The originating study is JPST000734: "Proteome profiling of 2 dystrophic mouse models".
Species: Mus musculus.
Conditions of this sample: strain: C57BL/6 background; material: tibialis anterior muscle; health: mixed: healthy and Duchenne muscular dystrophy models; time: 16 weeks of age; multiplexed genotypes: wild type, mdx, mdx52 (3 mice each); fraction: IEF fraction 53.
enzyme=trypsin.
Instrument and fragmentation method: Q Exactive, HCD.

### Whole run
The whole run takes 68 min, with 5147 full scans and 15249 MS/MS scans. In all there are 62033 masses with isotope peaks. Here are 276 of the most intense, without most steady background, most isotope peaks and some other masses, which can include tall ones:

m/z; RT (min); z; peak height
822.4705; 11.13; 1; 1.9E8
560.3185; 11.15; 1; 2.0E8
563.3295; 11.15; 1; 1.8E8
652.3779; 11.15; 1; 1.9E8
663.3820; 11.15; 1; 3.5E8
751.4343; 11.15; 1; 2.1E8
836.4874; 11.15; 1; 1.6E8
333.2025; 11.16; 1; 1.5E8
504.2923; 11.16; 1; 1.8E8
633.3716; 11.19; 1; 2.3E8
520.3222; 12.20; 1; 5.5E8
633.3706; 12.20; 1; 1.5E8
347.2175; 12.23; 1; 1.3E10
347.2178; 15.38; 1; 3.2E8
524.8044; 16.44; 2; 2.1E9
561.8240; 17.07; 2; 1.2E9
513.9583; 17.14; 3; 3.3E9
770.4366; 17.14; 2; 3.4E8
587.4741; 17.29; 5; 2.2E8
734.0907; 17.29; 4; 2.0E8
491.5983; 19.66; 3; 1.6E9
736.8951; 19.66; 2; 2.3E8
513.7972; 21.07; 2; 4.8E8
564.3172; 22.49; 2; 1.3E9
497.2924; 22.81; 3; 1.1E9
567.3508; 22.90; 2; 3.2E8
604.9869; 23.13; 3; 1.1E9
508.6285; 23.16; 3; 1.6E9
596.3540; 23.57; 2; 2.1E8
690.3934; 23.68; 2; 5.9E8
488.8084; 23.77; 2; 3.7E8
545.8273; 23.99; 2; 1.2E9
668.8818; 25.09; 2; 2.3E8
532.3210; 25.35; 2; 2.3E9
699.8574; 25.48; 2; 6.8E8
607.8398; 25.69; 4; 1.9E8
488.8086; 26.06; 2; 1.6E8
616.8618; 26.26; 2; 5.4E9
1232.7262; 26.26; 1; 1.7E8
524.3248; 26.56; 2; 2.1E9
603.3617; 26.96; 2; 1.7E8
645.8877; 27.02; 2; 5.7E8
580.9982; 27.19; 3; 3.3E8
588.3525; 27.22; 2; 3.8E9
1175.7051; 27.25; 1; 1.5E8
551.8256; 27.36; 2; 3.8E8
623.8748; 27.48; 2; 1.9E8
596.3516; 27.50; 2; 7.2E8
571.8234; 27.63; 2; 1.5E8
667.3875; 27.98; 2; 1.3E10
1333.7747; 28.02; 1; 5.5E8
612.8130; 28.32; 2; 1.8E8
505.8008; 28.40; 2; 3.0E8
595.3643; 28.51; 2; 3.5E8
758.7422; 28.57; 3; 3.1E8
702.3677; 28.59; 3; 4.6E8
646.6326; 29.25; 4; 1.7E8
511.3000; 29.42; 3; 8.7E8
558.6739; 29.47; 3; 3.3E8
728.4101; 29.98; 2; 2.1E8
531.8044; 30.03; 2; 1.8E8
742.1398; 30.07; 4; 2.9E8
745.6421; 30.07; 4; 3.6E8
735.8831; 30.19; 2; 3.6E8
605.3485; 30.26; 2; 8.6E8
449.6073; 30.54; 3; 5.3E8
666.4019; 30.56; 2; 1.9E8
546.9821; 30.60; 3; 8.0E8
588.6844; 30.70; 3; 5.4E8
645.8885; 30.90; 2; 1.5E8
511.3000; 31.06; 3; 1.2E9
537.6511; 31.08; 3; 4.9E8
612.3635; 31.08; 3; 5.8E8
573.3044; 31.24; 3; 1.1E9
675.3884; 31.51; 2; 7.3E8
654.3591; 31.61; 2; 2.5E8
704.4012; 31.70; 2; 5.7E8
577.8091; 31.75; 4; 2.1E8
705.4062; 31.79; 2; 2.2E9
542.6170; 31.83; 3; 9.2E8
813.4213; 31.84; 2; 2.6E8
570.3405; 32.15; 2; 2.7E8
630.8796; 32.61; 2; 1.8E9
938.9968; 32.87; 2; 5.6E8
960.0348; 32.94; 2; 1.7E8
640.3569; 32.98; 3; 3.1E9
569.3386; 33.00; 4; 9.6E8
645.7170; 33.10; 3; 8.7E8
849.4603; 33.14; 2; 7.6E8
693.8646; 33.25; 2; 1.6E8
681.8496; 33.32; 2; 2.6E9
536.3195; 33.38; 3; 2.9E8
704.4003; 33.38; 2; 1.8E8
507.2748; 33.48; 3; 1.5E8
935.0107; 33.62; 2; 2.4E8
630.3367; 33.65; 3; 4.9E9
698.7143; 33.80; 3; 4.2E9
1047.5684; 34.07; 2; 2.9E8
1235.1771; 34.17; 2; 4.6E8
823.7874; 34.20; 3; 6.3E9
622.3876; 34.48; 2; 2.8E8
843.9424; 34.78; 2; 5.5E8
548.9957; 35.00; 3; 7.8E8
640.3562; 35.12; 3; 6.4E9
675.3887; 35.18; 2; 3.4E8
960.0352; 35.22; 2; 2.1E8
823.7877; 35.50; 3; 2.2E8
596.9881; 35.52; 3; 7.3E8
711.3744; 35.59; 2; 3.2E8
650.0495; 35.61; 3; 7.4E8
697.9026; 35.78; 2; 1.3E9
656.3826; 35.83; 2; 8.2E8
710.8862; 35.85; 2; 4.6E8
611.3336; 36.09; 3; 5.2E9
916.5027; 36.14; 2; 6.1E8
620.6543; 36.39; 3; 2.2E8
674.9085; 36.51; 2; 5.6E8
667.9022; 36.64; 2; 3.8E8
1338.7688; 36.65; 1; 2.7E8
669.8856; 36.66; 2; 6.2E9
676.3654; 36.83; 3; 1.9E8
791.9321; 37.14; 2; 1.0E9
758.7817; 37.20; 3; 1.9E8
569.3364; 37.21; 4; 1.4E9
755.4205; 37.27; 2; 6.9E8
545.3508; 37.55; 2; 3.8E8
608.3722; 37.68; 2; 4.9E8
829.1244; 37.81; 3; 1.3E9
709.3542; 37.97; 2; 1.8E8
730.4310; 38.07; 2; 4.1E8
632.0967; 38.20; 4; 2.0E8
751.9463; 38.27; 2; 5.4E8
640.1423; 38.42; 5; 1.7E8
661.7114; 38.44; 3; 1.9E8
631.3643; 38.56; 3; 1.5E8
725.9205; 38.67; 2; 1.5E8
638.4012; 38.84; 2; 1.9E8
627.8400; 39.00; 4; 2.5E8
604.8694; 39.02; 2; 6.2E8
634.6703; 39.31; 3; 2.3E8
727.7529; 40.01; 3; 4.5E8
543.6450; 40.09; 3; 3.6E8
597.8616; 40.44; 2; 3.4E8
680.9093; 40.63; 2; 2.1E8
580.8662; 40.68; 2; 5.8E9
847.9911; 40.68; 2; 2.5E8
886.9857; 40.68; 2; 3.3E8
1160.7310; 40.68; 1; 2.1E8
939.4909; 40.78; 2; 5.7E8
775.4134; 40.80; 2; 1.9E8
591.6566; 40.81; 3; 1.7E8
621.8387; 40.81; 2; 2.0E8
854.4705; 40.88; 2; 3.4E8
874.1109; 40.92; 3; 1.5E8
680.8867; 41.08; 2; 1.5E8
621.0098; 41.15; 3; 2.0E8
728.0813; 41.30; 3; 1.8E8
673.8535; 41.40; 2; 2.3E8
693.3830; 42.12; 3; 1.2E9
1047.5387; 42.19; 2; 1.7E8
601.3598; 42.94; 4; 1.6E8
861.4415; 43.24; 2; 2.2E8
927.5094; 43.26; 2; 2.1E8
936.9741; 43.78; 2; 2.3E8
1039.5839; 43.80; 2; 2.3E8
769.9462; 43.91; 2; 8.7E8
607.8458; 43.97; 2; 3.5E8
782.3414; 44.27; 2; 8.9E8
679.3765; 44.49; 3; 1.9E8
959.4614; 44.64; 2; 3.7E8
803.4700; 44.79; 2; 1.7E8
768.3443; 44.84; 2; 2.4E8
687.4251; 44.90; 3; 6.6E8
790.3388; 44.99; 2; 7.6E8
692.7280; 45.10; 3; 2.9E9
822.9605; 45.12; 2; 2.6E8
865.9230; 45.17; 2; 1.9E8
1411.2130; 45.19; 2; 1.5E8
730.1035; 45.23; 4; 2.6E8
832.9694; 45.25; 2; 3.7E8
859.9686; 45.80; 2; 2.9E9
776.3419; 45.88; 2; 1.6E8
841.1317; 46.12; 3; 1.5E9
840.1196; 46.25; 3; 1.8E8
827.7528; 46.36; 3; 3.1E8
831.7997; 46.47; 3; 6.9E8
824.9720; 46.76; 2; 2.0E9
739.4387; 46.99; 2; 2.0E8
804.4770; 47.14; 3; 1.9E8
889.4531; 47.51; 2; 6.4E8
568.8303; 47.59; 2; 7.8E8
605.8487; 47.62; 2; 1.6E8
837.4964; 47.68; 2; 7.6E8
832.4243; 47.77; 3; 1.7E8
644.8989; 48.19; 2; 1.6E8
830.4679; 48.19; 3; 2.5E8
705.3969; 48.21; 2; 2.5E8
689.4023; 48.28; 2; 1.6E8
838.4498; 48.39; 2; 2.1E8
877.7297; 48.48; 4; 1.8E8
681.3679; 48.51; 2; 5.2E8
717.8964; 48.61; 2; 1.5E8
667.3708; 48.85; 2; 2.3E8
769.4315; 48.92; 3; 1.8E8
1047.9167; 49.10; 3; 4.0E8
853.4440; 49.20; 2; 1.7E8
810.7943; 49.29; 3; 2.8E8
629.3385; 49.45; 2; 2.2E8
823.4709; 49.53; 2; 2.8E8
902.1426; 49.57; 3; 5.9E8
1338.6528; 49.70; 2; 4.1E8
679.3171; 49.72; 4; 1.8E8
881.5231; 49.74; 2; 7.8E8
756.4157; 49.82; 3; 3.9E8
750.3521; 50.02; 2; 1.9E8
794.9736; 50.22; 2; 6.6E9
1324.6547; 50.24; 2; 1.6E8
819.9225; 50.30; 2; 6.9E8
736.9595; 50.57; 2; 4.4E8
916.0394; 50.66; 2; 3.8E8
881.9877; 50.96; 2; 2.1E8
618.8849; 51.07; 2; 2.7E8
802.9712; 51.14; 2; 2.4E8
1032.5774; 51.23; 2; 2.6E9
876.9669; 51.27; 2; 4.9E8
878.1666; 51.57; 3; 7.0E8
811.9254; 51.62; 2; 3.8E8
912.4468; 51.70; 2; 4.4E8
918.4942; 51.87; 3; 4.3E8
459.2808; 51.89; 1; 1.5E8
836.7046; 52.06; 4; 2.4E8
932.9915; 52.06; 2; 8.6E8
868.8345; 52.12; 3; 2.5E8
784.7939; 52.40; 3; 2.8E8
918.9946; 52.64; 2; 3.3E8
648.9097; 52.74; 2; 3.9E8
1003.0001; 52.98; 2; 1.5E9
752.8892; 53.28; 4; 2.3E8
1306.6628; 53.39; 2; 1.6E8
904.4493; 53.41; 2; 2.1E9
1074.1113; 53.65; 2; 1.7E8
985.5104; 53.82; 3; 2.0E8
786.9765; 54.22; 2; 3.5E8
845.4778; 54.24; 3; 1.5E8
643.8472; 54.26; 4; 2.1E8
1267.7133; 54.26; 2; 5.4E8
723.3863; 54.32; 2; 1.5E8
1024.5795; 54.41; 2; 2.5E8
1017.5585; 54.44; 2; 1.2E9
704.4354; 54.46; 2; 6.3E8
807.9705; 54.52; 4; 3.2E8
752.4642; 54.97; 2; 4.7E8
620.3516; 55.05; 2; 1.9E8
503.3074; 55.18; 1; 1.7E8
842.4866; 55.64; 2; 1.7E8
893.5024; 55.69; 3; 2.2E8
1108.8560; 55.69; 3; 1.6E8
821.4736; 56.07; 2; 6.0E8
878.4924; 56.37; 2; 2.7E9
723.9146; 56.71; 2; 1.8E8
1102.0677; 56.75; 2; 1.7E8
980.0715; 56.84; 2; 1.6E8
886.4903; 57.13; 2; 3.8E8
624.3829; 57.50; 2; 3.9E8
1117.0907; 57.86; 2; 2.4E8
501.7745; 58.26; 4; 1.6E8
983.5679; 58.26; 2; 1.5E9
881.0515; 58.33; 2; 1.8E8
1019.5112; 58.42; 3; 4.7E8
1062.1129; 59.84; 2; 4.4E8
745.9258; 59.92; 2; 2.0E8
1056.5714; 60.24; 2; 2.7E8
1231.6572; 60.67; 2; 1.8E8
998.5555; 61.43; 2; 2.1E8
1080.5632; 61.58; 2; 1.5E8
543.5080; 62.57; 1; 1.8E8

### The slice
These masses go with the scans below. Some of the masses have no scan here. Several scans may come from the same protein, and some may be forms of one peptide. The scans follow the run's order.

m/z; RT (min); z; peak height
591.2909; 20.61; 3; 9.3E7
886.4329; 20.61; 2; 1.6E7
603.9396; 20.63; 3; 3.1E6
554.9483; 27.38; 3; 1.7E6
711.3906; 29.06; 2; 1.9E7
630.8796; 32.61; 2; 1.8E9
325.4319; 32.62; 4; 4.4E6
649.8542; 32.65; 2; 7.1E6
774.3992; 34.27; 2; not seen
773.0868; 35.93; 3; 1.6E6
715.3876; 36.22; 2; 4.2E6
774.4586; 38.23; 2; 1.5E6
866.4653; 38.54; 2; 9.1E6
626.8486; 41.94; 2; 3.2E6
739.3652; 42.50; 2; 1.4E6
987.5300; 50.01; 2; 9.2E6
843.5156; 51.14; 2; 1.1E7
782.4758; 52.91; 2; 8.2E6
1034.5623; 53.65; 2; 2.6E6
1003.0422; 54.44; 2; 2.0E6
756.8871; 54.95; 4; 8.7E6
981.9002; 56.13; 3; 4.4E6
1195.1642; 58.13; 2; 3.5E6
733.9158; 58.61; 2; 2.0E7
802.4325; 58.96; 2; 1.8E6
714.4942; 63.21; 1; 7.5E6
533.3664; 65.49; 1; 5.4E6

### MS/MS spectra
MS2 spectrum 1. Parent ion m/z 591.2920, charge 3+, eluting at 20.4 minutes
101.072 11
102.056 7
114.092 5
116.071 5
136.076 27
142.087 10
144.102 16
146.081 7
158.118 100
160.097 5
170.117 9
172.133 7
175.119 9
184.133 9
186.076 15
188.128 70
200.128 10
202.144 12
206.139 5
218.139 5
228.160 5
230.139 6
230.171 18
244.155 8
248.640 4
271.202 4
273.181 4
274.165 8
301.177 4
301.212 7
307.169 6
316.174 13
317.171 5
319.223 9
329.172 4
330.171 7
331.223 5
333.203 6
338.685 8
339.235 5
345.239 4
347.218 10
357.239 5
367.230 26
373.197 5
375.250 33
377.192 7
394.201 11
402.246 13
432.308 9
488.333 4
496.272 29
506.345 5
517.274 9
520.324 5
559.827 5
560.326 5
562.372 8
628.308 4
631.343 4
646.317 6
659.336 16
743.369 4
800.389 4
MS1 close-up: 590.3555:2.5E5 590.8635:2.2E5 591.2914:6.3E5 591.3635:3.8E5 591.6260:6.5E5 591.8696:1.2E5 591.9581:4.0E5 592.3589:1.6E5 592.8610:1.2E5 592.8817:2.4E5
Annotated peaks:
- 101.072: imm Q
- 102.056: imm E
- 136.076: imm Y
- 175.119: y1
- 230.171: tag ion
- 248.640: b2 2+
- 330.171: b3 2+
- 339.235: a1
- 367.230: b1
- 394.201: b4 2+
- 402.246: y3
- 496.272: b2
- 517.274: y4
- 631.343: a3
- 646.317: y5
- 659.336: b3
- 743.369: y6
- 800.389: y7
Best match: [TMT6plex]-HEYQANGPEDLNR
Certainty: almost certain

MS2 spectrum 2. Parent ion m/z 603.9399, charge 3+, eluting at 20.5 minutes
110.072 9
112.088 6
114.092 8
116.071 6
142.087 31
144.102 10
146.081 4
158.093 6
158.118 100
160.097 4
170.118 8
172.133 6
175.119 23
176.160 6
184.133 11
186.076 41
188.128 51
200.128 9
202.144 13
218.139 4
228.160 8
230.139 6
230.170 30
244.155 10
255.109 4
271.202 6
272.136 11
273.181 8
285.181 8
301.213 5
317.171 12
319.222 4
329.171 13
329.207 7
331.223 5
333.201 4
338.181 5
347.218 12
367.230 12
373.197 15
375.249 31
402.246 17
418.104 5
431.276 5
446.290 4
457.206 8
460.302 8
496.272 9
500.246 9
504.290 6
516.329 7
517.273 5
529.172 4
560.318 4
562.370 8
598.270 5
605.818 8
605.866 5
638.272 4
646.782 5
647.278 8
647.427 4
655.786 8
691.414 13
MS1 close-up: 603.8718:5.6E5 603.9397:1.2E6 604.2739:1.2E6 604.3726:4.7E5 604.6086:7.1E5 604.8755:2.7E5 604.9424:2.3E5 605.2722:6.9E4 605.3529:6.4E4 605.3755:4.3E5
Annotated peaks:
- 110.072: imm H
- 112.088: imm R-NH3
- 158.093: y1-NH3
- 175.119: y1
- 230.170: tag ion
- 272.136: y2-NH3
- 367.230: b1
- 402.246: y3
- 496.272: b2
- 500.246: y4-NH3
- 517.273: y4
- 598.270: parent-NH3 3+
- 638.272: b9-H2O 2+
- 647.278: b9 2+
Best match: [TMT6plex]-HEYQANGPEDLNR with a calcium ion in place of two protons (+37.947 Da) (unlocalised)
Certainty: about even

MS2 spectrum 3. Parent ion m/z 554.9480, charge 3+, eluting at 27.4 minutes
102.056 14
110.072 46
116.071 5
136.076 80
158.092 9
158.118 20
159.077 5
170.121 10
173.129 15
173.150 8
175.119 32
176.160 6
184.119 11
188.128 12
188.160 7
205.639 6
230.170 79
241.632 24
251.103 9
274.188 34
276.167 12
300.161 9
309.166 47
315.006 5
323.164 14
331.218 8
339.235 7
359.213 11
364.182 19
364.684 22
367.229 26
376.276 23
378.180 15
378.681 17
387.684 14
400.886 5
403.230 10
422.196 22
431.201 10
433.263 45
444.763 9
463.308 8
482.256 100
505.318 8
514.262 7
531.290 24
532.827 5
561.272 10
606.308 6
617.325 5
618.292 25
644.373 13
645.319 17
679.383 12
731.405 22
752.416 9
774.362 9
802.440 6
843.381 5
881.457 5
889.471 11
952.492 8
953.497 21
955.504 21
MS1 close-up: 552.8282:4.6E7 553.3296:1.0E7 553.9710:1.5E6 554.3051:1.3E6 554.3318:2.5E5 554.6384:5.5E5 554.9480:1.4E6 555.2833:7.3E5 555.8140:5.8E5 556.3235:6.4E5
Annotated peaks:
- 102.056: imm E
- 110.072: imm H
- 136.076: imm Y
- 158.092: y1-NH3
- 159.077: internal-SA
- 175.119: y1
- 184.119: b1 2+
- 230.170: tag ion
- 241.632: b2 2+
- 274.188: y2
- 323.164: b3 2+
- 339.235: a1
- 367.229: b1
- 378.681: b4-H2O 2+
- 387.684: b4 2+
- 403.230: y3
- 422.196: b5-H2O 2+
- 431.201: b5 2+
- 482.256: b2
- 514.262: y4-NH3
- 531.290: y4
- 617.325: a3
- 644.373: y5
- 645.319: b3
- 731.405: y6
- 774.362: b4
- 802.440: y7
- 843.381: b5-H2O
- 889.471: y8
Best match: [TMT6plex]-HDYESASLQEVR
Certainty: almost certain

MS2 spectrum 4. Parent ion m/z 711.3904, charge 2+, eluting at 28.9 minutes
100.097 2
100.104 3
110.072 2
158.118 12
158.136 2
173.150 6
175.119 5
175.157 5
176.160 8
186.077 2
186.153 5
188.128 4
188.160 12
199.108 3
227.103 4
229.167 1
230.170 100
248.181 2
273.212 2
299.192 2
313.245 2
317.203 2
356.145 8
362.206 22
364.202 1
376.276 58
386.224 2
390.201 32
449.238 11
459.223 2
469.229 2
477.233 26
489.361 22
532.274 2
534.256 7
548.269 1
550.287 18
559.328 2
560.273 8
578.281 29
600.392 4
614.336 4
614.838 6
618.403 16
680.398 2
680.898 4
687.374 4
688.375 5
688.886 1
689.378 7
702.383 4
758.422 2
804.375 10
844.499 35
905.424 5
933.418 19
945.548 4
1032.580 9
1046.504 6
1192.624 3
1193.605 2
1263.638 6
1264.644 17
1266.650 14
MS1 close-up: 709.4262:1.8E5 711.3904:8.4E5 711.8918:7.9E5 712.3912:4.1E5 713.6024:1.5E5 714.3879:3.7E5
Annotated peaks:
- 199.108: internal-TP
- 227.103: internal-PE
- 230.170: tag ion
- 356.145: internal-PEE
- 362.206: a1
- 376.276: y1
- 390.201: b1
- 449.238: a2
- 459.223: b2-H2O
- 469.229: internal-PEEI
- 477.233: b2
- 489.361: y2
- 550.287: a3
- 560.273: b3-H2O
- 578.281: b3
- 600.392: y3-H2O
- 618.403: y3
- 702.383: parent-H2O 2+
- 804.375: b5
- 844.499: y5
- 905.424: a6
- 933.418: b6
- 945.548: y6
- 1032.580: y7
- 1046.504: b7
Best match: [TMT6plex]-C[Carbamidomethyl]STPEEIK[TMT6plex]
Certainty: almost certain

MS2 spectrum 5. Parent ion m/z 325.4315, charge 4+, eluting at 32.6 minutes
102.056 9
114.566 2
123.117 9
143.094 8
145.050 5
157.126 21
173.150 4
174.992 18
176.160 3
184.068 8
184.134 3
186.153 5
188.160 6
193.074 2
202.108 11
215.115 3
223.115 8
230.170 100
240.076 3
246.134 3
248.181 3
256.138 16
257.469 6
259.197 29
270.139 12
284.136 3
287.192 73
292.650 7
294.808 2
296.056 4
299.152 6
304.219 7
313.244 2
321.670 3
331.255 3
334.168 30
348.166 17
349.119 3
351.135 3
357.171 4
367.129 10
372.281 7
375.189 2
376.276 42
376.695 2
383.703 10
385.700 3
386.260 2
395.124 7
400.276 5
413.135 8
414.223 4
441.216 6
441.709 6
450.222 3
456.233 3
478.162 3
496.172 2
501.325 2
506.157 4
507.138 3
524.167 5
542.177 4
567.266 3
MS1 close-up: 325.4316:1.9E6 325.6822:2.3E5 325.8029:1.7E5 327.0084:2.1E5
Annotated peaks:
- 102.056: imm E
- 230.170: tag ion
- 259.197: a1
- 287.192: b1
- 321.670: y3 2+
- 372.281: a2
- 376.276: y1
- 376.695: y4-H2O 2+
- 385.700: y4 2+
- 395.124: internal-QVE[Cation:Ca]
- 400.276: b2
- 441.216: y5-H2O 2+
- 441.709: y5-NH3 2+
- 450.222: y5 2+
- 501.325: a3
- 524.167: internal-EQVE[Cation:Ca]
Best match: [TMT6plex]-GLEQVEK[TMT6plex] with a calcium ion in place of two protons (+37.947 Da); the site is not settled
Certainty: highly likely

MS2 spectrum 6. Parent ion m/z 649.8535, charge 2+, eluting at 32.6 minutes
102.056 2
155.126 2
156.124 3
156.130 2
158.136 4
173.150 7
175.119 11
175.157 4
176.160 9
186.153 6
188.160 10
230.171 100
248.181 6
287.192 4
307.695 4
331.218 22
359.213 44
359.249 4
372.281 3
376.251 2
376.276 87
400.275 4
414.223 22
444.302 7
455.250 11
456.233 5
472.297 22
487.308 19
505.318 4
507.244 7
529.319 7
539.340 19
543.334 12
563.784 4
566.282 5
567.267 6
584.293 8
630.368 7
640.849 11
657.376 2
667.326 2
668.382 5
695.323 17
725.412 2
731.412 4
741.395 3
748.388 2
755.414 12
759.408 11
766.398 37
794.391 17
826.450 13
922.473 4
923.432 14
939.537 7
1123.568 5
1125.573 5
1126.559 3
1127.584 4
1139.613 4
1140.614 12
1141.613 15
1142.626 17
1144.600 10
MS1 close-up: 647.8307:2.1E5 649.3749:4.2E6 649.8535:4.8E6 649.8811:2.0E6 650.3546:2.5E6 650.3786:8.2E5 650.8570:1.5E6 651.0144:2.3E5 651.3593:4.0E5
The same neutral mass as scan 5, at another charge and at about the same time. A modification may sit on another residue here, which would move the fragments between the two sites. The peaks in common include scan 5's b1, b2 and y1.
Annotated peaks:
- 102.056: imm E
- 230.171: tag ion
- 287.192: b1
- 359.249: y1-NH3
- 372.281: a2
- 376.276: y1
- 400.275: b2
- 487.308: y2-H2O
- 505.318: y2
- 567.267: b3
- 640.849: parent-H2O 2+
- 667.326: a4
- 695.323: b4
- 766.398: a5
- 794.391: b5
- 923.432: b6
Best match: [TMT6plex]-GLEQVEK[TMT6plex] with a calcium ion in place of two protons (+37.947 Da); the site is not settled
Certainty: highly likely

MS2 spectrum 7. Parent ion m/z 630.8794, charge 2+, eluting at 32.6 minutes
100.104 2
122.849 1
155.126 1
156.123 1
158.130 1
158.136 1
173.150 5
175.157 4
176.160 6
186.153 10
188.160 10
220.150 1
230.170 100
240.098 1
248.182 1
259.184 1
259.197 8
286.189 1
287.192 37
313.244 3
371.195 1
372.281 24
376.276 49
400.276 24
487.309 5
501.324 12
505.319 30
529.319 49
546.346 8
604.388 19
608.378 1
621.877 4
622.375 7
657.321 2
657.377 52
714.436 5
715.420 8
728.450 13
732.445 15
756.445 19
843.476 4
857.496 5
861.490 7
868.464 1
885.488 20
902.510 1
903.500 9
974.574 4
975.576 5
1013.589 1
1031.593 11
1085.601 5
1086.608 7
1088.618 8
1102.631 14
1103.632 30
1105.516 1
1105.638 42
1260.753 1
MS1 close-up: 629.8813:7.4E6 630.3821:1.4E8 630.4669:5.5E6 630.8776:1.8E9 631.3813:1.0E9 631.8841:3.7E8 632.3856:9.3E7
Relative to scan 6, this peptide measures about 37.95 Da lighter. The peaks in common include that scan's b1, b2, y1 and y2. Moved by the same mass: that scan's b3 to 529.319, b4 to 657.377, b5 to 756.445, b6 to 885.488.
Annotated peaks:
- 230.170: tag ion
- 259.197: a1
- 287.192: b1
- 371.195: internal-LEQ
- 372.281: a2
- 376.276: y1
- 400.276: b2
- 487.309: y2-H2O
- 501.324: a3
- 505.319: y2
- 529.319: b3
- 604.388: y3
- 621.877: parent-H2O 2+
- 622.375: parent-NH3 2+
- 657.377: b4
- 714.436: y4-H2O
- 715.420: y4-NH3
- 728.450: a5
- 732.445: y4
- 756.445: b5
- 843.476: y5-H2O
- 857.496: a6
- 861.490: y5
- 868.464: b6-NH3
- 885.488: b6
- 974.574: y6
- 1260.753: parent
Best match: [TMT6plex]-GLEQVEK[TMT6plex]
Certainty: highly likely

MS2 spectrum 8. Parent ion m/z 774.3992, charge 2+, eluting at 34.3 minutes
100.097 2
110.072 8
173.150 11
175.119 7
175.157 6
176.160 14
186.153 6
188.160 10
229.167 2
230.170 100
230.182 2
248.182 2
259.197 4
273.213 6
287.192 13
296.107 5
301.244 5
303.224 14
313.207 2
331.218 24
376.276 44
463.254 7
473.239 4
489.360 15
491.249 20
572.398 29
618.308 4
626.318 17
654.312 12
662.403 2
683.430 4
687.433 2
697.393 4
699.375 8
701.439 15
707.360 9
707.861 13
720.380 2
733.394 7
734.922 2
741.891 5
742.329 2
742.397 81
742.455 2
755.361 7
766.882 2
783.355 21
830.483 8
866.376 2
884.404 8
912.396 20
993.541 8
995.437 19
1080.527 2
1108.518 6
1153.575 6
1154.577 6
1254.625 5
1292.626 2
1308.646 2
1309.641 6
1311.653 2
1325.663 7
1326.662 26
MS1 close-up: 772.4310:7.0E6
Annotated peaks:
- 230.170: tag ion
- 303.224: a1
- 331.218: b1
- 376.276: y1
- 463.254: a2
- 473.239: b2-H2O
- 489.360: y2
- 491.249: b2
- 572.398: y3-CH4SO
- 626.318: a3
- 654.312: b3
- 701.439: y4-CH4SO
- 742.397: parent-CH4SO 2+
- 755.361: a4
- 783.355: b4
- 830.483: y5-CH4SO
- 884.404: a5
- 912.396: b5
- 993.541: y6-CH4SO
- 995.437: b6-CH4SO
- 1108.518: b7-CH4SO
- 1153.575: y7-CH4SO
- 1154.577: y7-CH4SO iso1
Best match: [TMT6plex]-TC[Carbamidomethyl]YEEM[Oxidation]LK[TMT6plex]
Certainty: almost certain

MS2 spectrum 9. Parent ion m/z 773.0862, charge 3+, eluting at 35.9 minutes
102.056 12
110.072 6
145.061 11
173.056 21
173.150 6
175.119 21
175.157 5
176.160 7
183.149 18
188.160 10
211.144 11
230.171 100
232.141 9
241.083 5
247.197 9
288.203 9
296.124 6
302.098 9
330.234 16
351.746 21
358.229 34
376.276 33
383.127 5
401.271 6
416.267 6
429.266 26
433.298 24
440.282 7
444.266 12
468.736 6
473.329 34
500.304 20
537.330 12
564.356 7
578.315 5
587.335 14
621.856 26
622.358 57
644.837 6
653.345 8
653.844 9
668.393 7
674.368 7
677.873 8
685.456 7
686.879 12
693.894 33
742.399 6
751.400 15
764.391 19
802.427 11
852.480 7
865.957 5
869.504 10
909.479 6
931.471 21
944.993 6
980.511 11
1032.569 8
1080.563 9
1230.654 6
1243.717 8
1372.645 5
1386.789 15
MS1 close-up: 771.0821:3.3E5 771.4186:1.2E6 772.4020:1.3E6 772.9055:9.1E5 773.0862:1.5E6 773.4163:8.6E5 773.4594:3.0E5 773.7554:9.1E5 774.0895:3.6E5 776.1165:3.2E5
Annotated peaks:
- 102.056: imm E
- 230.171: tag ion
- 330.234: a1
- 351.746: y4 2+
- 358.229: b1
- 376.276: y1
- 401.271: a2
- 416.267: y5 2+
- 429.266: b2
- 433.298: y2
- 500.304: b3
- 537.330: y7 2+
- 587.335: b4
- 674.368: b5
- 685.456: y4-NH3
- 693.894: y10 2+
- 802.427: b6
- 865.957: y13 2+
- 909.479: y14 2+
- 931.471: b7
- 944.993: y15 2+
- 980.511: y16 2+
- 1386.789: y10
Best match: [TMT6plex]-QAASSQEPSELEELRGK[TMT6plex]
Certainty: almost certain

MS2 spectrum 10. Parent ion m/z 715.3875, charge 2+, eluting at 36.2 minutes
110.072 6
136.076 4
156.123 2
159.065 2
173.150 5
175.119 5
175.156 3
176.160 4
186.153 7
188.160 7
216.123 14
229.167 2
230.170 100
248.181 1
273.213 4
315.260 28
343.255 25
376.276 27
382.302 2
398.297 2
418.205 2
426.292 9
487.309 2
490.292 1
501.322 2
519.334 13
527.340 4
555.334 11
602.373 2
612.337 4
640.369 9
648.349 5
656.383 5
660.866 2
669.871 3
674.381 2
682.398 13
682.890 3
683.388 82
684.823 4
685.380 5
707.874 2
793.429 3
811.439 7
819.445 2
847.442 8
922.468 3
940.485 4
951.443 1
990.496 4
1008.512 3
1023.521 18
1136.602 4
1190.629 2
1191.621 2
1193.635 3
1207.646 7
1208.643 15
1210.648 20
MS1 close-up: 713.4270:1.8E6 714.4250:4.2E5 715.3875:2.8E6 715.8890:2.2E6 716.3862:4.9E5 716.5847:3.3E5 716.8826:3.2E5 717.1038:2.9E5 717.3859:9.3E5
Annotated peaks:
- 136.076: imm Y
- 230.170: tag ion
- 315.260: a1
- 343.255: b1
- 376.276: y1
- 426.292: b2-CH4SO
- 490.292: b2
- 501.322: y2-H2O
- 519.334: y2
- 555.334: b3-CH4SO
- 682.398: y3
- 683.388: parent-CH4SO 2+
- 793.429: y4-H2O
- 811.439: y4
- 847.442: b5-CH4SO
- 922.468: y5-H2O
- 940.485: y5
- 990.496: b6-CH4SO
- 1023.521: y6-CH4SO
Best match: [TMT6plex]-LM[Oxidation]EEYE[Methyl]K[TMT6plex]
Certainty: highly likely

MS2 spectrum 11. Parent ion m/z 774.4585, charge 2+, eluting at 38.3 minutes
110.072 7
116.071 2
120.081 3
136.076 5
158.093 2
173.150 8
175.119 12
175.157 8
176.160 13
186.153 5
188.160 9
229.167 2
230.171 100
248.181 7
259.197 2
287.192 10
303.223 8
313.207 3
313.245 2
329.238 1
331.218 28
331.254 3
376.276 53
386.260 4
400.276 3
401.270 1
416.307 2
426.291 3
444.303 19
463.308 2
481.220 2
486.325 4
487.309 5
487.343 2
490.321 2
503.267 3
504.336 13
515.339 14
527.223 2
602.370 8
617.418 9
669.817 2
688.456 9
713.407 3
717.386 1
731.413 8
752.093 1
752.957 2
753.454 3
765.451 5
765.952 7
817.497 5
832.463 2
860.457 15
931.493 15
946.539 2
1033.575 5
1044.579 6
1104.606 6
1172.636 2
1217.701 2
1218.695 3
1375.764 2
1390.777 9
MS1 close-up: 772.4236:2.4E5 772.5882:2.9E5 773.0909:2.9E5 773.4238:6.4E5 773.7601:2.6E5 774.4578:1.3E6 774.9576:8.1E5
Annotated peaks:
- 230.171: tag ion
- 303.223: a1
- 331.218: b1
- 376.276: y1
- 416.307: a2
- 426.291: b2-H2O
- 444.303: b2
- 486.325: y2-H2O
- 487.309: y2-NH3
- 487.343: a3
- 504.336: y2
- 515.339: b3
- 602.370: b4
- 617.418: y3
- 688.456: y4
- 713.407: b5-H2O
- 731.413: b5
- 765.451: parent-H2O 2+
- 765.952: parent-H2O 2+ iso1
- 817.497: y5
- 832.463: a6
- 860.457: b6
- 931.493: b7
- 946.539: y6
- 1033.575: y7
- 1044.579: b8
- 1104.606: y8
- 1172.636: b9
- 1217.701: y9
Best match: [TMT6plex]-TLASEEALQK[TMT6plex]
Certainty: almost certain

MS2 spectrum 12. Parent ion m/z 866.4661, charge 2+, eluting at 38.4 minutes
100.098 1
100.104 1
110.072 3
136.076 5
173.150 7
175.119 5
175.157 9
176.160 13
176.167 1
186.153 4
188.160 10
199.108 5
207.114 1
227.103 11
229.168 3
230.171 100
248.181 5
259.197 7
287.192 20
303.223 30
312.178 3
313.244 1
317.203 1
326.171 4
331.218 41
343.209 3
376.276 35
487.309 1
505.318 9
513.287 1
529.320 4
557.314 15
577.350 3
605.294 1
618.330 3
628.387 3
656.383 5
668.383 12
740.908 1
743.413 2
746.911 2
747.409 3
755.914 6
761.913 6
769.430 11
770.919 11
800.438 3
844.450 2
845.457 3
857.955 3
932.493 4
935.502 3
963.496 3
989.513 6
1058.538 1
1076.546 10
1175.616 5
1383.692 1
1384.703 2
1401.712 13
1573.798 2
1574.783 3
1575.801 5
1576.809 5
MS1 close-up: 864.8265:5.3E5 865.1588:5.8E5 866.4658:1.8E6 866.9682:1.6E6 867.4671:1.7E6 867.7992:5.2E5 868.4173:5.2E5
Annotated peaks:
- 136.076: imm Y
- 199.108: internal-PE-CO
- 227.103: internal-PE
- 230.171: tag ion
- 303.223: a1
- 326.171: internal-PEV
- 331.218: b1
- 376.276: y1
- 487.309: y2-H2O
- 505.318: y2
- 529.320: a3
- 557.314: b3
- 628.387: a4
- 656.383: b4
- 668.383: y3
- 743.413: b5
- 769.430: y4
- 800.438: b6
- 857.955: parent-NH3 2+
- 932.493: y5
- 935.502: a7
- 963.496: b7
- 989.513: y6
- 1058.538: y7-H2O
- 1076.546: y7
- 1175.616: y8
- 1383.692: y10-H2O
- 1401.712: y10
Best match: [TMT6plex]-TPEVSGYTYEK[TMT6plex]
Certainty: almost certain

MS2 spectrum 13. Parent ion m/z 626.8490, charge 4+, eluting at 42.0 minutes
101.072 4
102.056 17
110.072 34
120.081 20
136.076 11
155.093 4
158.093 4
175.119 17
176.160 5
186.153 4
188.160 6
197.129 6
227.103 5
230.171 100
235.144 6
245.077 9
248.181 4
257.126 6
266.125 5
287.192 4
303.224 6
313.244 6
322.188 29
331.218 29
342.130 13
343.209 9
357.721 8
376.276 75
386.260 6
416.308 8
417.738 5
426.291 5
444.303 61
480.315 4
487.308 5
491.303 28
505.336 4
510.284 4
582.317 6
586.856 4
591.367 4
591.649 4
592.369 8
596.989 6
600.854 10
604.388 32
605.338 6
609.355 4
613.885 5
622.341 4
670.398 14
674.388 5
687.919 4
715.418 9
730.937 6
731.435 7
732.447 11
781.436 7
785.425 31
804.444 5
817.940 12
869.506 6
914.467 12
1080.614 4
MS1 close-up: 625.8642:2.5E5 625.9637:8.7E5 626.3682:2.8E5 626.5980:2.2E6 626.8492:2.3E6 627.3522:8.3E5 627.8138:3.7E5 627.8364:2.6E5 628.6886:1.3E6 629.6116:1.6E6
Annotated peaks:
- 101.072: imm Q
- 102.056: imm E
- 110.072: imm H
- 120.081: imm F
- 227.103: internal-PE
- 230.171: tag ion
- 245.077: internal-ED
- 266.125: internal-HQ
- 303.224: a1
- 331.218: b1
- 342.130: internal-PED
- 357.721: y4-H2O 2+
- 376.276: y1
- 416.308: a2
- 426.291: b2-H2O
- 444.303: b2
- 491.303: y2
- 505.336: internal-FK[TMT6plex]
- 592.369: internal-SFK[TMT6plex]
- 604.388: y3
- 613.885: y6 2+
- 622.341: parent-NH3 4+
- 670.398: b4
- 715.418: y4-NH3
- 730.937: y8 2+
- 731.435: y8 2+ iso1
- 732.447: y4
- 785.425: b5
- 817.940: b10 2+
- 869.506: y5
- 914.467: b6
Best match: [TMT6plex]-TLPEDEESFK[TMT6plex]HQLDK[TMT6plex] with an M+1 precursor
Certainty: almost certain

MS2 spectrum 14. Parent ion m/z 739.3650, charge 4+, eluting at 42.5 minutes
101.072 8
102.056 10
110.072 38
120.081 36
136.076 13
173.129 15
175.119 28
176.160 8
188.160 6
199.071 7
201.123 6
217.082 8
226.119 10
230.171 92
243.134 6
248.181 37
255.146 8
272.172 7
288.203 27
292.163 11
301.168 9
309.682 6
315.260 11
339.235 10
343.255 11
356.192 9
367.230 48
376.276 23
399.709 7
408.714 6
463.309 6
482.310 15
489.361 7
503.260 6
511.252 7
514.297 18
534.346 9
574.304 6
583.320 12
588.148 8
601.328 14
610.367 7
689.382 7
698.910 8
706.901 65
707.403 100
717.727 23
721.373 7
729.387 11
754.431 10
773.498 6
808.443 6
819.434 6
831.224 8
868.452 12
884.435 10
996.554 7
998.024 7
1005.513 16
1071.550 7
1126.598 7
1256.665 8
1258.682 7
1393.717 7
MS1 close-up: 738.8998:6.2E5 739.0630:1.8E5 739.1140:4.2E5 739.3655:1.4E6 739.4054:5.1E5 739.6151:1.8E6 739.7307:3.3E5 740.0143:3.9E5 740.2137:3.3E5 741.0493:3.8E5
Annotated peaks:
- 101.072: imm Q
- 102.056: imm E
- 110.072: imm H
- 120.081: imm F
- 175.119: y1
- 230.171: tag ion
- 255.146: y2-NH3
- 272.172: y2
- 292.163: b3-H2O 2+
- 301.168: b3 2+
- 339.235: a1
- 356.192: b4-H2O 2+
- 367.230: b1
- 399.709: b5-H2O 2+
- 408.714: b5 2+
- 482.310: y4
- 503.260: y8 2+
- 514.297: b2
- 583.320: b3-H2O
- 601.328: b3
- 610.367: y5
- 729.387: b4
- 868.452: y7
- 1005.513: y8
- 1393.717: y12
Best match: [TMT6plex]-HFSQSEDTGNEVFGALHEEQPLPR with an M+1 precursor
Certainty: almost certain

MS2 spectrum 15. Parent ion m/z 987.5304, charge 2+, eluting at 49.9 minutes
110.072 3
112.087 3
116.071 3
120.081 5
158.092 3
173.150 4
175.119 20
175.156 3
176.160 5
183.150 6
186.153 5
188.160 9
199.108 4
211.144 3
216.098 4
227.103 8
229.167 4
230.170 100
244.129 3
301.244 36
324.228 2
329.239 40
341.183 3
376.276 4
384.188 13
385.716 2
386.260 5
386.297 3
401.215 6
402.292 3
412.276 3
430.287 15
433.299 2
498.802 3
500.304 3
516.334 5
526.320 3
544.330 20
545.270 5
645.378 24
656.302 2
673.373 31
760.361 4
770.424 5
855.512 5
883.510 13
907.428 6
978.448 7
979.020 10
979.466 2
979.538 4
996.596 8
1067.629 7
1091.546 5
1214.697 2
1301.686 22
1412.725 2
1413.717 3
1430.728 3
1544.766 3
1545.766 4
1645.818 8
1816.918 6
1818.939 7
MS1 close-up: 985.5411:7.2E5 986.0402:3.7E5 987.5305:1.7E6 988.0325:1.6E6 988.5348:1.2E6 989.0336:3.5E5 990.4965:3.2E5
Annotated peaks:
- 112.087: imm R-NH3
- 120.081: imm F
- 158.092: y1-NH3
- 175.119: y1
- 183.150: internal-PI-CO
- 199.108: internal-EP-CO
- 211.144: internal-PI
- 216.098: internal-TN
- 227.103: internal-EP
- 230.170: tag ion
- 301.244: a1
- 324.228: internal-PIL
- 329.239: b1
- 384.188: y3-NH3
- 401.215: y3
- 402.292: a2
- 412.276: b2-H2O
- 430.287: b2
- 516.334: a3
- 526.320: b3-H2O
- 544.330: b3
- 545.270: y5
- 645.378: a4
- 656.302: y6-NH3
- 673.373: b4
- 760.361: y7
- 770.424: b5
- 855.512: a6
- 883.510: b6
- 907.428: y8
- 979.020: parent-NH3 2+
- 996.596: b7
- 1067.629: b8
- 1091.546: y10
- 1214.697: b9
- 1301.686: y12
- 1412.725: y13-H2O
- 1413.717: y13-H2O iso1
- 1430.728: y13
- 1544.766: y14
- 1545.766: y14 iso1
- 1645.818: y15
Best match: [TMT6plex]-VTNEPILAFSQGSPER
Certainty: almost certain

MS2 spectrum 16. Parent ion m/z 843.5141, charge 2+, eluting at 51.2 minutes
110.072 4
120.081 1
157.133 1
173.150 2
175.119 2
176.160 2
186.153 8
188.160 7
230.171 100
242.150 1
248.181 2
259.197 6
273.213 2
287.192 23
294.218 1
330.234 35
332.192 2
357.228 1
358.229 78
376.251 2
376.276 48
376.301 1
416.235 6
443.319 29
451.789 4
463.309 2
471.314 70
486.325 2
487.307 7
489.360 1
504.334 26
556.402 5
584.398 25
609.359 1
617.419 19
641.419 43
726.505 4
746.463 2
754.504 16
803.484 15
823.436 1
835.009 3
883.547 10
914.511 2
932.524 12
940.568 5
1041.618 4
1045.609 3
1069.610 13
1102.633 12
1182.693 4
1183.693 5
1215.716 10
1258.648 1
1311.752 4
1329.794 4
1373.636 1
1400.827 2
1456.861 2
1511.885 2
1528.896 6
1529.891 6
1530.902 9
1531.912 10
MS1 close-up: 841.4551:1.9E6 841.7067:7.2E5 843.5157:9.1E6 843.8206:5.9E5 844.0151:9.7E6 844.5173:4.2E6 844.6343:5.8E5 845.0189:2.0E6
Annotated peaks:
- 230.171: tag ion
- 242.150: internal-IQ
- 259.197: a1
- 287.192: b1
- 330.234: a2
- 358.229: b2
- 376.276: y1
- 443.319: a3
- 471.314: b3
- 486.325: y2-H2O
- 487.307: y2-NH3
- 504.334: y2
- 556.402: a4
- 584.398: b4
- 617.419: y3
- 641.419: b5
- 726.505: a6
- 746.463: y4
- 754.504: b6
- 803.484: y5
- 835.009: parent-NH3 2+
- 883.547: b7
- 914.511: y6-H2O
- 932.524: y6
- 940.568: b8
- 1041.618: a9
- 1045.609: y7
- 1069.610: b9
- 1102.633: y8
- 1182.693: b10
- 1183.693: b10 iso1
- 1215.716: y9
Best match: [TMT6plex]-GAILGIQ[Deamidated]GEIQK[TMT6plex]
Certainty: almost certain

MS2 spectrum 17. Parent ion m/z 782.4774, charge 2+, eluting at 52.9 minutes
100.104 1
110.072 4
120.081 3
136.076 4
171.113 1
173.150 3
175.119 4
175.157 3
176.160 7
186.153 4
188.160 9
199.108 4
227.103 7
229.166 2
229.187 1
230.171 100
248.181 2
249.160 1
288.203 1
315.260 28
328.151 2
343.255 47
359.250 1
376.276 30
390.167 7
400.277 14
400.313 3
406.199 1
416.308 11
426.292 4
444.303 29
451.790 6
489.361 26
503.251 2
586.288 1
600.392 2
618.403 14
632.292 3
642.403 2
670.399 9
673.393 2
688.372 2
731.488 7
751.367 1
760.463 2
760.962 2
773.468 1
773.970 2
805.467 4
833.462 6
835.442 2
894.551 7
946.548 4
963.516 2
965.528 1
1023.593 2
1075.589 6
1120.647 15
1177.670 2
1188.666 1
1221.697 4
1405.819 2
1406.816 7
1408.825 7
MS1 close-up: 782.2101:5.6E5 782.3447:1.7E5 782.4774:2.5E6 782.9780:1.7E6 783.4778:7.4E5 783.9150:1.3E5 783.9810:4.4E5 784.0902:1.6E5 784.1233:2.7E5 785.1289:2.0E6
Annotated peaks:
- 136.076: imm Y
- 171.113: internal-TP-CO
- 199.108: internal-TP
- 227.103: internal-PE
- 230.171: tag ion
- 315.260: a1
- 328.151: internal-TPE
- 343.255: b1
- 359.250: y1-NH3
- 376.276: y1
- 390.167: internal-PEY
- 406.199: internal-EYL
- 416.308: a2
- 426.292: b2-H2O
- 444.303: b2
- 489.361: y2
- 503.251: internal-PEYL
- 600.392: y3-H2O
- 618.403: y3
- 632.292: internal-PEYLE
- 642.403: a4
- 670.399: b4
- 731.488: y4
- 773.468: parent-H2O 2+
- 773.970: parent-H2O 2+ iso1
- 805.467: a5
- 833.462: b5
- 894.551: y5
- 946.548: b6
- 1023.593: y6
- 1075.589: b7
- 1120.647: y7
- 1188.666: b8
- 1221.697: y8
Best match: [TMT6plex]-LTPEYLELK[TMT6plex]
Certainty: almost certain

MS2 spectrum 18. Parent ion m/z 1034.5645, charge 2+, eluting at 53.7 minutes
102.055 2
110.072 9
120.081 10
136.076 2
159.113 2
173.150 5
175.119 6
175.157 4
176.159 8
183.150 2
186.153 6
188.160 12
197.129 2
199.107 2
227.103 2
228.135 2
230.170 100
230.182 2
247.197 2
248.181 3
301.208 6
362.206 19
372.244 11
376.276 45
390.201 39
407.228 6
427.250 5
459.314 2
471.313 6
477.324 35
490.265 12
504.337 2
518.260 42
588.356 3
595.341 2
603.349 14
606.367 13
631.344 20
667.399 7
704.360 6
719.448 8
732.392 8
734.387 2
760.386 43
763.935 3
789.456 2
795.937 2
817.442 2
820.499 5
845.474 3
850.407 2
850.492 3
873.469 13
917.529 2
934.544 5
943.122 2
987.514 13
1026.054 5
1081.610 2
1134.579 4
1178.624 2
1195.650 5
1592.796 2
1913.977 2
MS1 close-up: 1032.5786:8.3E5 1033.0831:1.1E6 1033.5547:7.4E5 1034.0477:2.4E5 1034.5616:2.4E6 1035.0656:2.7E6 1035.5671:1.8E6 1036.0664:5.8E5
Annotated peaks:
- 102.055: imm E
- 120.081: imm F
- 228.135: internal-IN
- 230.170: tag ion
- 362.206: a1
- 376.276: y1
- 390.201: b1
- 459.314: y2-H2O
- 477.324: y2
- 490.265: a2
- 518.260: b2
- 588.356: y3-H2O
- 603.349: a3
- 606.367: y3
- 631.344: b3
- 719.448: y4
- 732.392: a4
- 760.386: b4
- 820.499: y5
- 845.474: a5
- 873.469: b5
- 934.544: y6
- 987.514: b6
- 1026.054: parent-NH3 2+
- 1081.610: y7
- 1134.579: b7
- 1178.624: y8-NH3
- 1195.650: y8
Best match: [TMT6plex]-C[Carbamidomethyl]QLEINFNTLQ[Deamidated]TK[TMT6plex]
Certainty: almost certain

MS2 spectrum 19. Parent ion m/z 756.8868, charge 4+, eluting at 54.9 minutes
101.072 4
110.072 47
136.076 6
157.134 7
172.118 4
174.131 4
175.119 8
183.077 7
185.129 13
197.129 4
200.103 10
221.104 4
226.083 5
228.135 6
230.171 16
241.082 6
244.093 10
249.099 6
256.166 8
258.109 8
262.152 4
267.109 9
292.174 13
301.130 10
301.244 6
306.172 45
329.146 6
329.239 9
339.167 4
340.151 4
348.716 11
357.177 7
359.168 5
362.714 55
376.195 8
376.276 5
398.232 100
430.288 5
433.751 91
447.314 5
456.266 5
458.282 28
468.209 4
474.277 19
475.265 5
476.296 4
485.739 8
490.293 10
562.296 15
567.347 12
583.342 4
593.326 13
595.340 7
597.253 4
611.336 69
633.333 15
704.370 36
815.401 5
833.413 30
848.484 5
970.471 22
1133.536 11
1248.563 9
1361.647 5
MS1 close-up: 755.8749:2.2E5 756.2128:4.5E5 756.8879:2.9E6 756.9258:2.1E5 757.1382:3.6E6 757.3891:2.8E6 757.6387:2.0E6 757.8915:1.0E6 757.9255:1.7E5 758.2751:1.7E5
Annotated peaks:
- 101.072: imm Q
- 110.072: imm H
- 136.076: imm Y
- 157.134: internal-IA-CO
- 175.119: y1
- 185.129: internal-IA
- 200.103: internal-AQ
- 226.083: internal-NE-H2O
- 228.135: internal-LN
- 230.171: tag ion
- 244.093: internal-NE
- 249.099: internal-HE-H2O
- 256.166: internal-IAA
- 258.109: internal-QE
- 262.152: y2
- 267.109: internal-HE
- 301.130: internal-YH
- 301.244: a1
- 306.172: b3 2+
- 329.146: internal-AQE
- 329.239: b1
- 339.167: internal-ELN-H2O
- 357.177: internal-ELN
- 359.168: y3-NH3
- 362.714: b4 2+
- 376.195: y3
- 398.232: b5 2+
- 430.288: a2
- 433.751: b6 2+
- 458.282: b2
- 475.265: y4
- 485.739: y9 2+
- 490.293: b7 2+
- 562.296: y5
- 583.342: a3
- 593.326: b3-H2O
- 611.336: b3
- 633.333: y6
- 704.370: y7
- 815.401: y8-H2O
- 833.413: y8
- 848.484: b6-H2O
- 970.471: y9
- 1133.536: y10
- 1248.563: y11
- 1361.647: y12
Best match: [TMT6plex]-VEH[Oxidation]IAALAQELNELDYHEAASVNSR
Certainty: more likely than not

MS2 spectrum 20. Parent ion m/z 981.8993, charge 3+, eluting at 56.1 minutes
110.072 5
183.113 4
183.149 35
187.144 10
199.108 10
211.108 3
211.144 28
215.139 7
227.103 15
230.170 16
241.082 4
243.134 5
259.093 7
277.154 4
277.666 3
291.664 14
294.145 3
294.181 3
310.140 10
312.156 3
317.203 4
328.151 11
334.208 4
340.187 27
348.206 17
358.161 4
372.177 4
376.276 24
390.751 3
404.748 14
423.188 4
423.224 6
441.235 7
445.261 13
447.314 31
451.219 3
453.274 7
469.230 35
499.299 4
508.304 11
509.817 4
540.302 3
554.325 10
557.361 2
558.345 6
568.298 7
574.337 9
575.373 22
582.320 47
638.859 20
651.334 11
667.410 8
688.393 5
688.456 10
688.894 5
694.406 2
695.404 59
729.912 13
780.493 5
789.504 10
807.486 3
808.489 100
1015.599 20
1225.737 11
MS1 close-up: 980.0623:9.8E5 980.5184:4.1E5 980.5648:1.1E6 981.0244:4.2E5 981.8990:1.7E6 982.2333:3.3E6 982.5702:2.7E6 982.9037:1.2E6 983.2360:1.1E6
Annotated peaks:
- 110.072: imm H
- 183.149: internal-IP-CO
- 187.144: internal-TL-CO
- 199.108: internal-EP-CO
- 211.144: internal-IP
- 215.139: internal-TL
- 227.103: internal-EP
- 230.170: tag ion
- 241.082: internal-EE-H2O
- 243.134: internal-LE
- 259.093: internal-EE
- 291.664: b3 2+
- 310.140: internal-PET-H2O
- 317.203: b1
- 328.151: internal-PET
- 340.187: internal-PLE
- 348.206: b4 2+
- 358.161: internal-EEV
- 372.177: internal-LEE
- 376.276: y1
- 404.748: b5 2+
- 441.235: internal-TLEP
- 445.261: b2
- 447.314: y2
- 453.274: b6 2+
- 469.230: internal-PLEE
- 499.299: y7-H2O 2+
- 508.304: y7 2+
- 509.817: b7 2+
- 554.325: a3
- 557.361: y3-H2O
- 558.345: y3-NH3
- 568.298: internal-PLEEV
- 574.337: b8 2+
- 575.373: y3
- 582.320: b3
- 638.859: b9 2+
- 667.410: a4
- 688.393: b10 2+
- 688.456: y4
- 688.894: b10 2+ iso1
- 695.404: b4
- 729.912: b11-H2O 2+
- 780.493: a5
- 789.504: y5
- 808.489: b5
- 1015.599: y7
- 1225.737: y9
Best match: [TMT6plex]-SQHIIPLEEVTLEPLPETLQAK[TMT6plex]
Certainty: almost certain

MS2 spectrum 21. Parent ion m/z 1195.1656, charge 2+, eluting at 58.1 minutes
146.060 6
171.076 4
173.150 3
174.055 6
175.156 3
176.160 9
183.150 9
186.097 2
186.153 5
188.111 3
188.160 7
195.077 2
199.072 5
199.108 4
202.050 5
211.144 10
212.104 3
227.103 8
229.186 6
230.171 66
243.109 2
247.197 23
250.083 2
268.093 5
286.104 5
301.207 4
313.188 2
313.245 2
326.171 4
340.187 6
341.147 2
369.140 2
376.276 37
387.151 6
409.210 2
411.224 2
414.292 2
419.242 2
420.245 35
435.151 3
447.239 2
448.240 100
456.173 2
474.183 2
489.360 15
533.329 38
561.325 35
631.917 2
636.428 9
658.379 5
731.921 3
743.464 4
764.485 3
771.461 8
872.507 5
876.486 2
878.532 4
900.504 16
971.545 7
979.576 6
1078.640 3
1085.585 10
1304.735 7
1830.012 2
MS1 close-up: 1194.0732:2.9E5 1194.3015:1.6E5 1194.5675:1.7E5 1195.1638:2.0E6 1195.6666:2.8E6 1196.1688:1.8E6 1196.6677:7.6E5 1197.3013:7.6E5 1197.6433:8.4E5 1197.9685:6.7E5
Annotated peaks:
- 183.150: internal-LP-CO
- 199.108: internal-PE-CO
- 211.144: internal-LP
- 212.104: internal-NP
- 227.103: internal-PE
- 230.171: tag ion
- 243.109: internal-NQ
- 326.171: internal-PEV
- 340.187: internal-PLE
- 341.147: internal-NPE
- 376.276: y1
- 411.224: internal-PLEA
- 420.245: a1
- 448.240: b1
- 489.360: y2
- 533.329: a2
- 561.325: b2
- 636.428: y3
- 658.379: b3
- 743.464: a4
- 764.485: y4
- 771.461: b4
- 872.507: a5
- 878.532: y5
- 900.504: b5
- 971.545: b6
- 979.576: y6
- 1078.640: y7
- 1085.585: b7
- 1304.735: y9
Best match: [TMT6plex]-W[Dioxidation]LPLEANPEVTNQFLK[TMT6plex]
Certainty: highly likely

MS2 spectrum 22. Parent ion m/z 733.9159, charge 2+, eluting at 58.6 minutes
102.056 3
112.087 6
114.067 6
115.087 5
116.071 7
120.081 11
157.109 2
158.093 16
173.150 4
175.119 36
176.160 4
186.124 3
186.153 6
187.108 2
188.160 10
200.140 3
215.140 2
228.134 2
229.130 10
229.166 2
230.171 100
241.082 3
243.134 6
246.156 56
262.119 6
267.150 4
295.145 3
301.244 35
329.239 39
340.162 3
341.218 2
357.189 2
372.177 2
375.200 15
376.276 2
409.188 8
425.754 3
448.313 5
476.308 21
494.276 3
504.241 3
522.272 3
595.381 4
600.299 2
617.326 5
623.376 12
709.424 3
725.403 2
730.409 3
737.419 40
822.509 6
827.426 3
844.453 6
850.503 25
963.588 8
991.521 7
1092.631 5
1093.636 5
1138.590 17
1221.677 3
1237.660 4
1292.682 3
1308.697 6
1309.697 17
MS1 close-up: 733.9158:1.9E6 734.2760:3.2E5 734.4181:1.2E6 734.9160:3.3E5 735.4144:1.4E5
Annotated peaks:
- 102.056: imm E
- 112.087: imm R-NH3
- 120.081: imm F
- 157.109: y1-H2O
- 158.093: y1-NH3
- 175.119: y1
- 200.140: internal-NI-CO
- 215.140: internal-LE-CO
- 228.134: internal-NI
- 229.130: y2-NH3
- 230.171: tag ion
- 243.134: internal-LE
- 246.156: y2
- 262.119: internal-FN
- 267.150: internal-FF-CO
- 295.145: internal-FF
- 301.244: a1
- 329.239: b1
- 341.218: internal-NIL
- 357.189: y3-H2O
- 372.177: internal-LEE
- 375.200: y3
- 409.188: internal-FFN
- 448.313: a2
- 476.308: b2
- 504.241: y4
- 522.272: internal-FFNI
- 595.381: a3
- 600.299: y5-NH3
- 617.326: y5
- 623.376: b3
- 709.424: a4
- 725.403: parent-NH3 2+
- 730.409: y6
- 737.419: b4
- 822.509: a5
- 827.426: y7-NH3
- 844.453: y7
- 850.503: b5
- 963.588: b6
- 991.521: y8
- 1092.631: b7
- 1093.636: b7 iso1
- 1138.590: y9
- 1221.677: b8
Best match: [TMT6plex]-VFFNILEEAR
Certainty: almost certain

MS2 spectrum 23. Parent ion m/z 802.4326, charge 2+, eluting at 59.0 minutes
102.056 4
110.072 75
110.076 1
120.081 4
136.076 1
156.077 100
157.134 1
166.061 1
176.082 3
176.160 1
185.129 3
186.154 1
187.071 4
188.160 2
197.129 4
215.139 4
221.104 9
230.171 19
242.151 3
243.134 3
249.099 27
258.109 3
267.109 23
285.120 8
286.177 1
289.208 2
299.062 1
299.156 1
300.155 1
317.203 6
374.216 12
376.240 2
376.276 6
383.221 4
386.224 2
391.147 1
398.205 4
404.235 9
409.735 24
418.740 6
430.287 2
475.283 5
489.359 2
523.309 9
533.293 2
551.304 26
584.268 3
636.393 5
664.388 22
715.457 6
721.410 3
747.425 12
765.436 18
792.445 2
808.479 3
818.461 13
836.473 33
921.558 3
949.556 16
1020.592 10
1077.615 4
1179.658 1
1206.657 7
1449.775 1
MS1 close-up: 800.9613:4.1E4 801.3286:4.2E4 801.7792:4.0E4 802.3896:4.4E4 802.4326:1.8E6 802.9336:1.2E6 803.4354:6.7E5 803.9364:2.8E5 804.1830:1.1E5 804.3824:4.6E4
Annotated peaks:
- 102.056: imm E
- 110.072: imm H
- 120.081: imm F
- 156.077: y1
- 157.134: internal-AL-CO
- 185.129: internal-AL
- 187.071: internal-GE
- 197.129: internal-IT-H2O
- 215.139: internal-IT
- 230.171: tag ion
- 242.151: internal-LAG
- 243.134: internal-EL
- 258.109: internal-AGE
- 267.109: y2-H2O
- 285.120: y2
- 286.177: internal-ITA
- 289.208: a1
- 300.155: internal-GEL
- 317.203: b1
- 376.240: a2
- 386.224: b2-H2O
- 398.205: y3
- 404.235: b2
- 523.309: a3
- 533.293: b3-H2O
- 551.304: b3
- 584.268: y5
- 636.393: a4
- 664.388: b4
- 747.425: b5-H2O
- 765.436: b5
- 808.479: a6
- 818.461: b6-H2O
- 836.473: b6
- 921.558: a7
- 949.556: b7
- 1020.592: b8
- 1077.615: b9
- 1206.657: b10
Best match: [TMT6plex]-SSFITALAGELEH
Certainty: almost certain

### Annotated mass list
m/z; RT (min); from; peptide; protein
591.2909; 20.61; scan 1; [TMT6plex]-HEYQANGPEDLNR; Dstn
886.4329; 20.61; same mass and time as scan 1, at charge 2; [TMT6plex]-HEYQANGPEDLNR; Dstn
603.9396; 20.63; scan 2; [TMT6plex]-HEYQANGPEDLNR + a calcium ion in place of two protons (+37.947 Da) (site open) (only a guess); Dstn, if the peptide is right
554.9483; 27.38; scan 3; [TMT6plex]-HDYESASLQEVR; Actn3
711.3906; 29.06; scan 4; [TMT6plex]-C[Carbamidomethyl]STPEEIK[TMT6plex]; Dstn
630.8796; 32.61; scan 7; [TMT6plex]-GLEQVEK[TMT6plex]; Actn3
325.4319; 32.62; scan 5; [TMT6plex]-GLEQVEK[TMT6plex] with a calcium ion in place of two protons (+37.947 Da) (unlocalised); Actn3
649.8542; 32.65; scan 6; [TMT6plex]-GLEQVEK[TMT6plex] and a calcium ion in place of two protons (+37.947 Da), position not fixed by the fragments; Actn3
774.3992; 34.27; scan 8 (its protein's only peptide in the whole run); [TMT6plex]-TC[Carbamidomethyl]YEEM[Oxidation]LK[TMT6plex]; Rchy1 (rests on one peptide)
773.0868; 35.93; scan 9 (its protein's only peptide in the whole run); [TMT6plex]-QAASSQEPSELEELRGK[TMT6plex]; Numa1 (rests on one peptide)
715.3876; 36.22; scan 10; [TMT6plex]-LM[Oxidation]EEYE[Methyl]K[TMT6plex]; Actn3
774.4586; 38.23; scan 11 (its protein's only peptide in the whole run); [TMT6plex]-TLASEEALQK[TMT6plex]; Mtfr1 (rests on one peptide)
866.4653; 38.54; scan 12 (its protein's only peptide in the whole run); [TMT6plex]-TPEVSGYTYEK[TMT6plex]; Map1b (rests on one peptide)
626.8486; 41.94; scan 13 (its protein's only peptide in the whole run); [TMT6plex]-TLPEDEESFK[TMT6plex]HQLDK[TMT6plex] with an M+1 precursor; Akap9 (rests on one peptide)
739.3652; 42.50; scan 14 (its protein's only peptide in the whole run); [TMT6plex]-HFSQSEDTGNEVFGALHEEQPLPR with an M+1 precursor; Ralgapa1 (rests on one peptide)
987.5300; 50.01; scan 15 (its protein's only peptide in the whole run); [TMT6plex]-VTNEPILAFSQGSPER; Aldh4a1 (rests on one peptide)
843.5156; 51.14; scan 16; [TMT6plex]-GAILGIQ[Deamidated]GEIQK[TMT6plex]; Actn3
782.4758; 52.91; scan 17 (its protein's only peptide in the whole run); [TMT6plex]-LTPEYLELK[TMT6plex]; Erlin1 (rests on one peptide)
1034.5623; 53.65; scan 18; [TMT6plex]-C[Carbamidomethyl]QLEINFNTLQ[Deamidated]TK[TMT6plex]; Actn3 (or a close relative)
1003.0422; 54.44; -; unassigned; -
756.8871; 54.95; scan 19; [TMT6plex]-VEH[Oxidation]IAALAQELNELDYHEAASVNSR (uncertain); Actn3, if the peptide is right
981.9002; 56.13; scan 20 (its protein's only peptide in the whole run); [TMT6plex]-SQHIIPLEEVTLEPLPETLQAK[TMT6plex]; Plekhf1 (rests on one peptide)
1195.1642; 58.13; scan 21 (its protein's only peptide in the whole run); [TMT6plex]-W[Dioxidation]LPLEANPEVTNQFLK[TMT6plex]; Uchl3 (or a close relative) (rests on one peptide)
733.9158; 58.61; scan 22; [TMT6plex]-VFFNILEEAR; Bcs1l
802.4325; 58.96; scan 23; [TMT6plex]-SSFITALAGELEH; Bcs1l
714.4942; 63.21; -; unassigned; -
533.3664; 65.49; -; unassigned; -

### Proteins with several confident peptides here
- Scans 1 and 4: 2 peptides of Destrin (Dstn, Q9R0P5). These scans cover residues 23-30 and 133-145 of its 165 residues. Scan 2 may belong here too.
- Scans 3, 5, 6, 7, 10, 16 and 18: 5 peptides of Alpha-actinin-3 (Actn3, O88990). These scans cover residues 288-294, 345-357, 383-389, 433-444 and 579-590 of its 900 residues. 1 of the peptides could also come from a close relative. Scan 19 may belong here too.
- Scans 22 and 23: 2 peptides of Mitochondrial chaperone BCS1 (Bcs1l, Q9CZP5). These scans cover residues 146-155 and 237-249 of its 418 residues.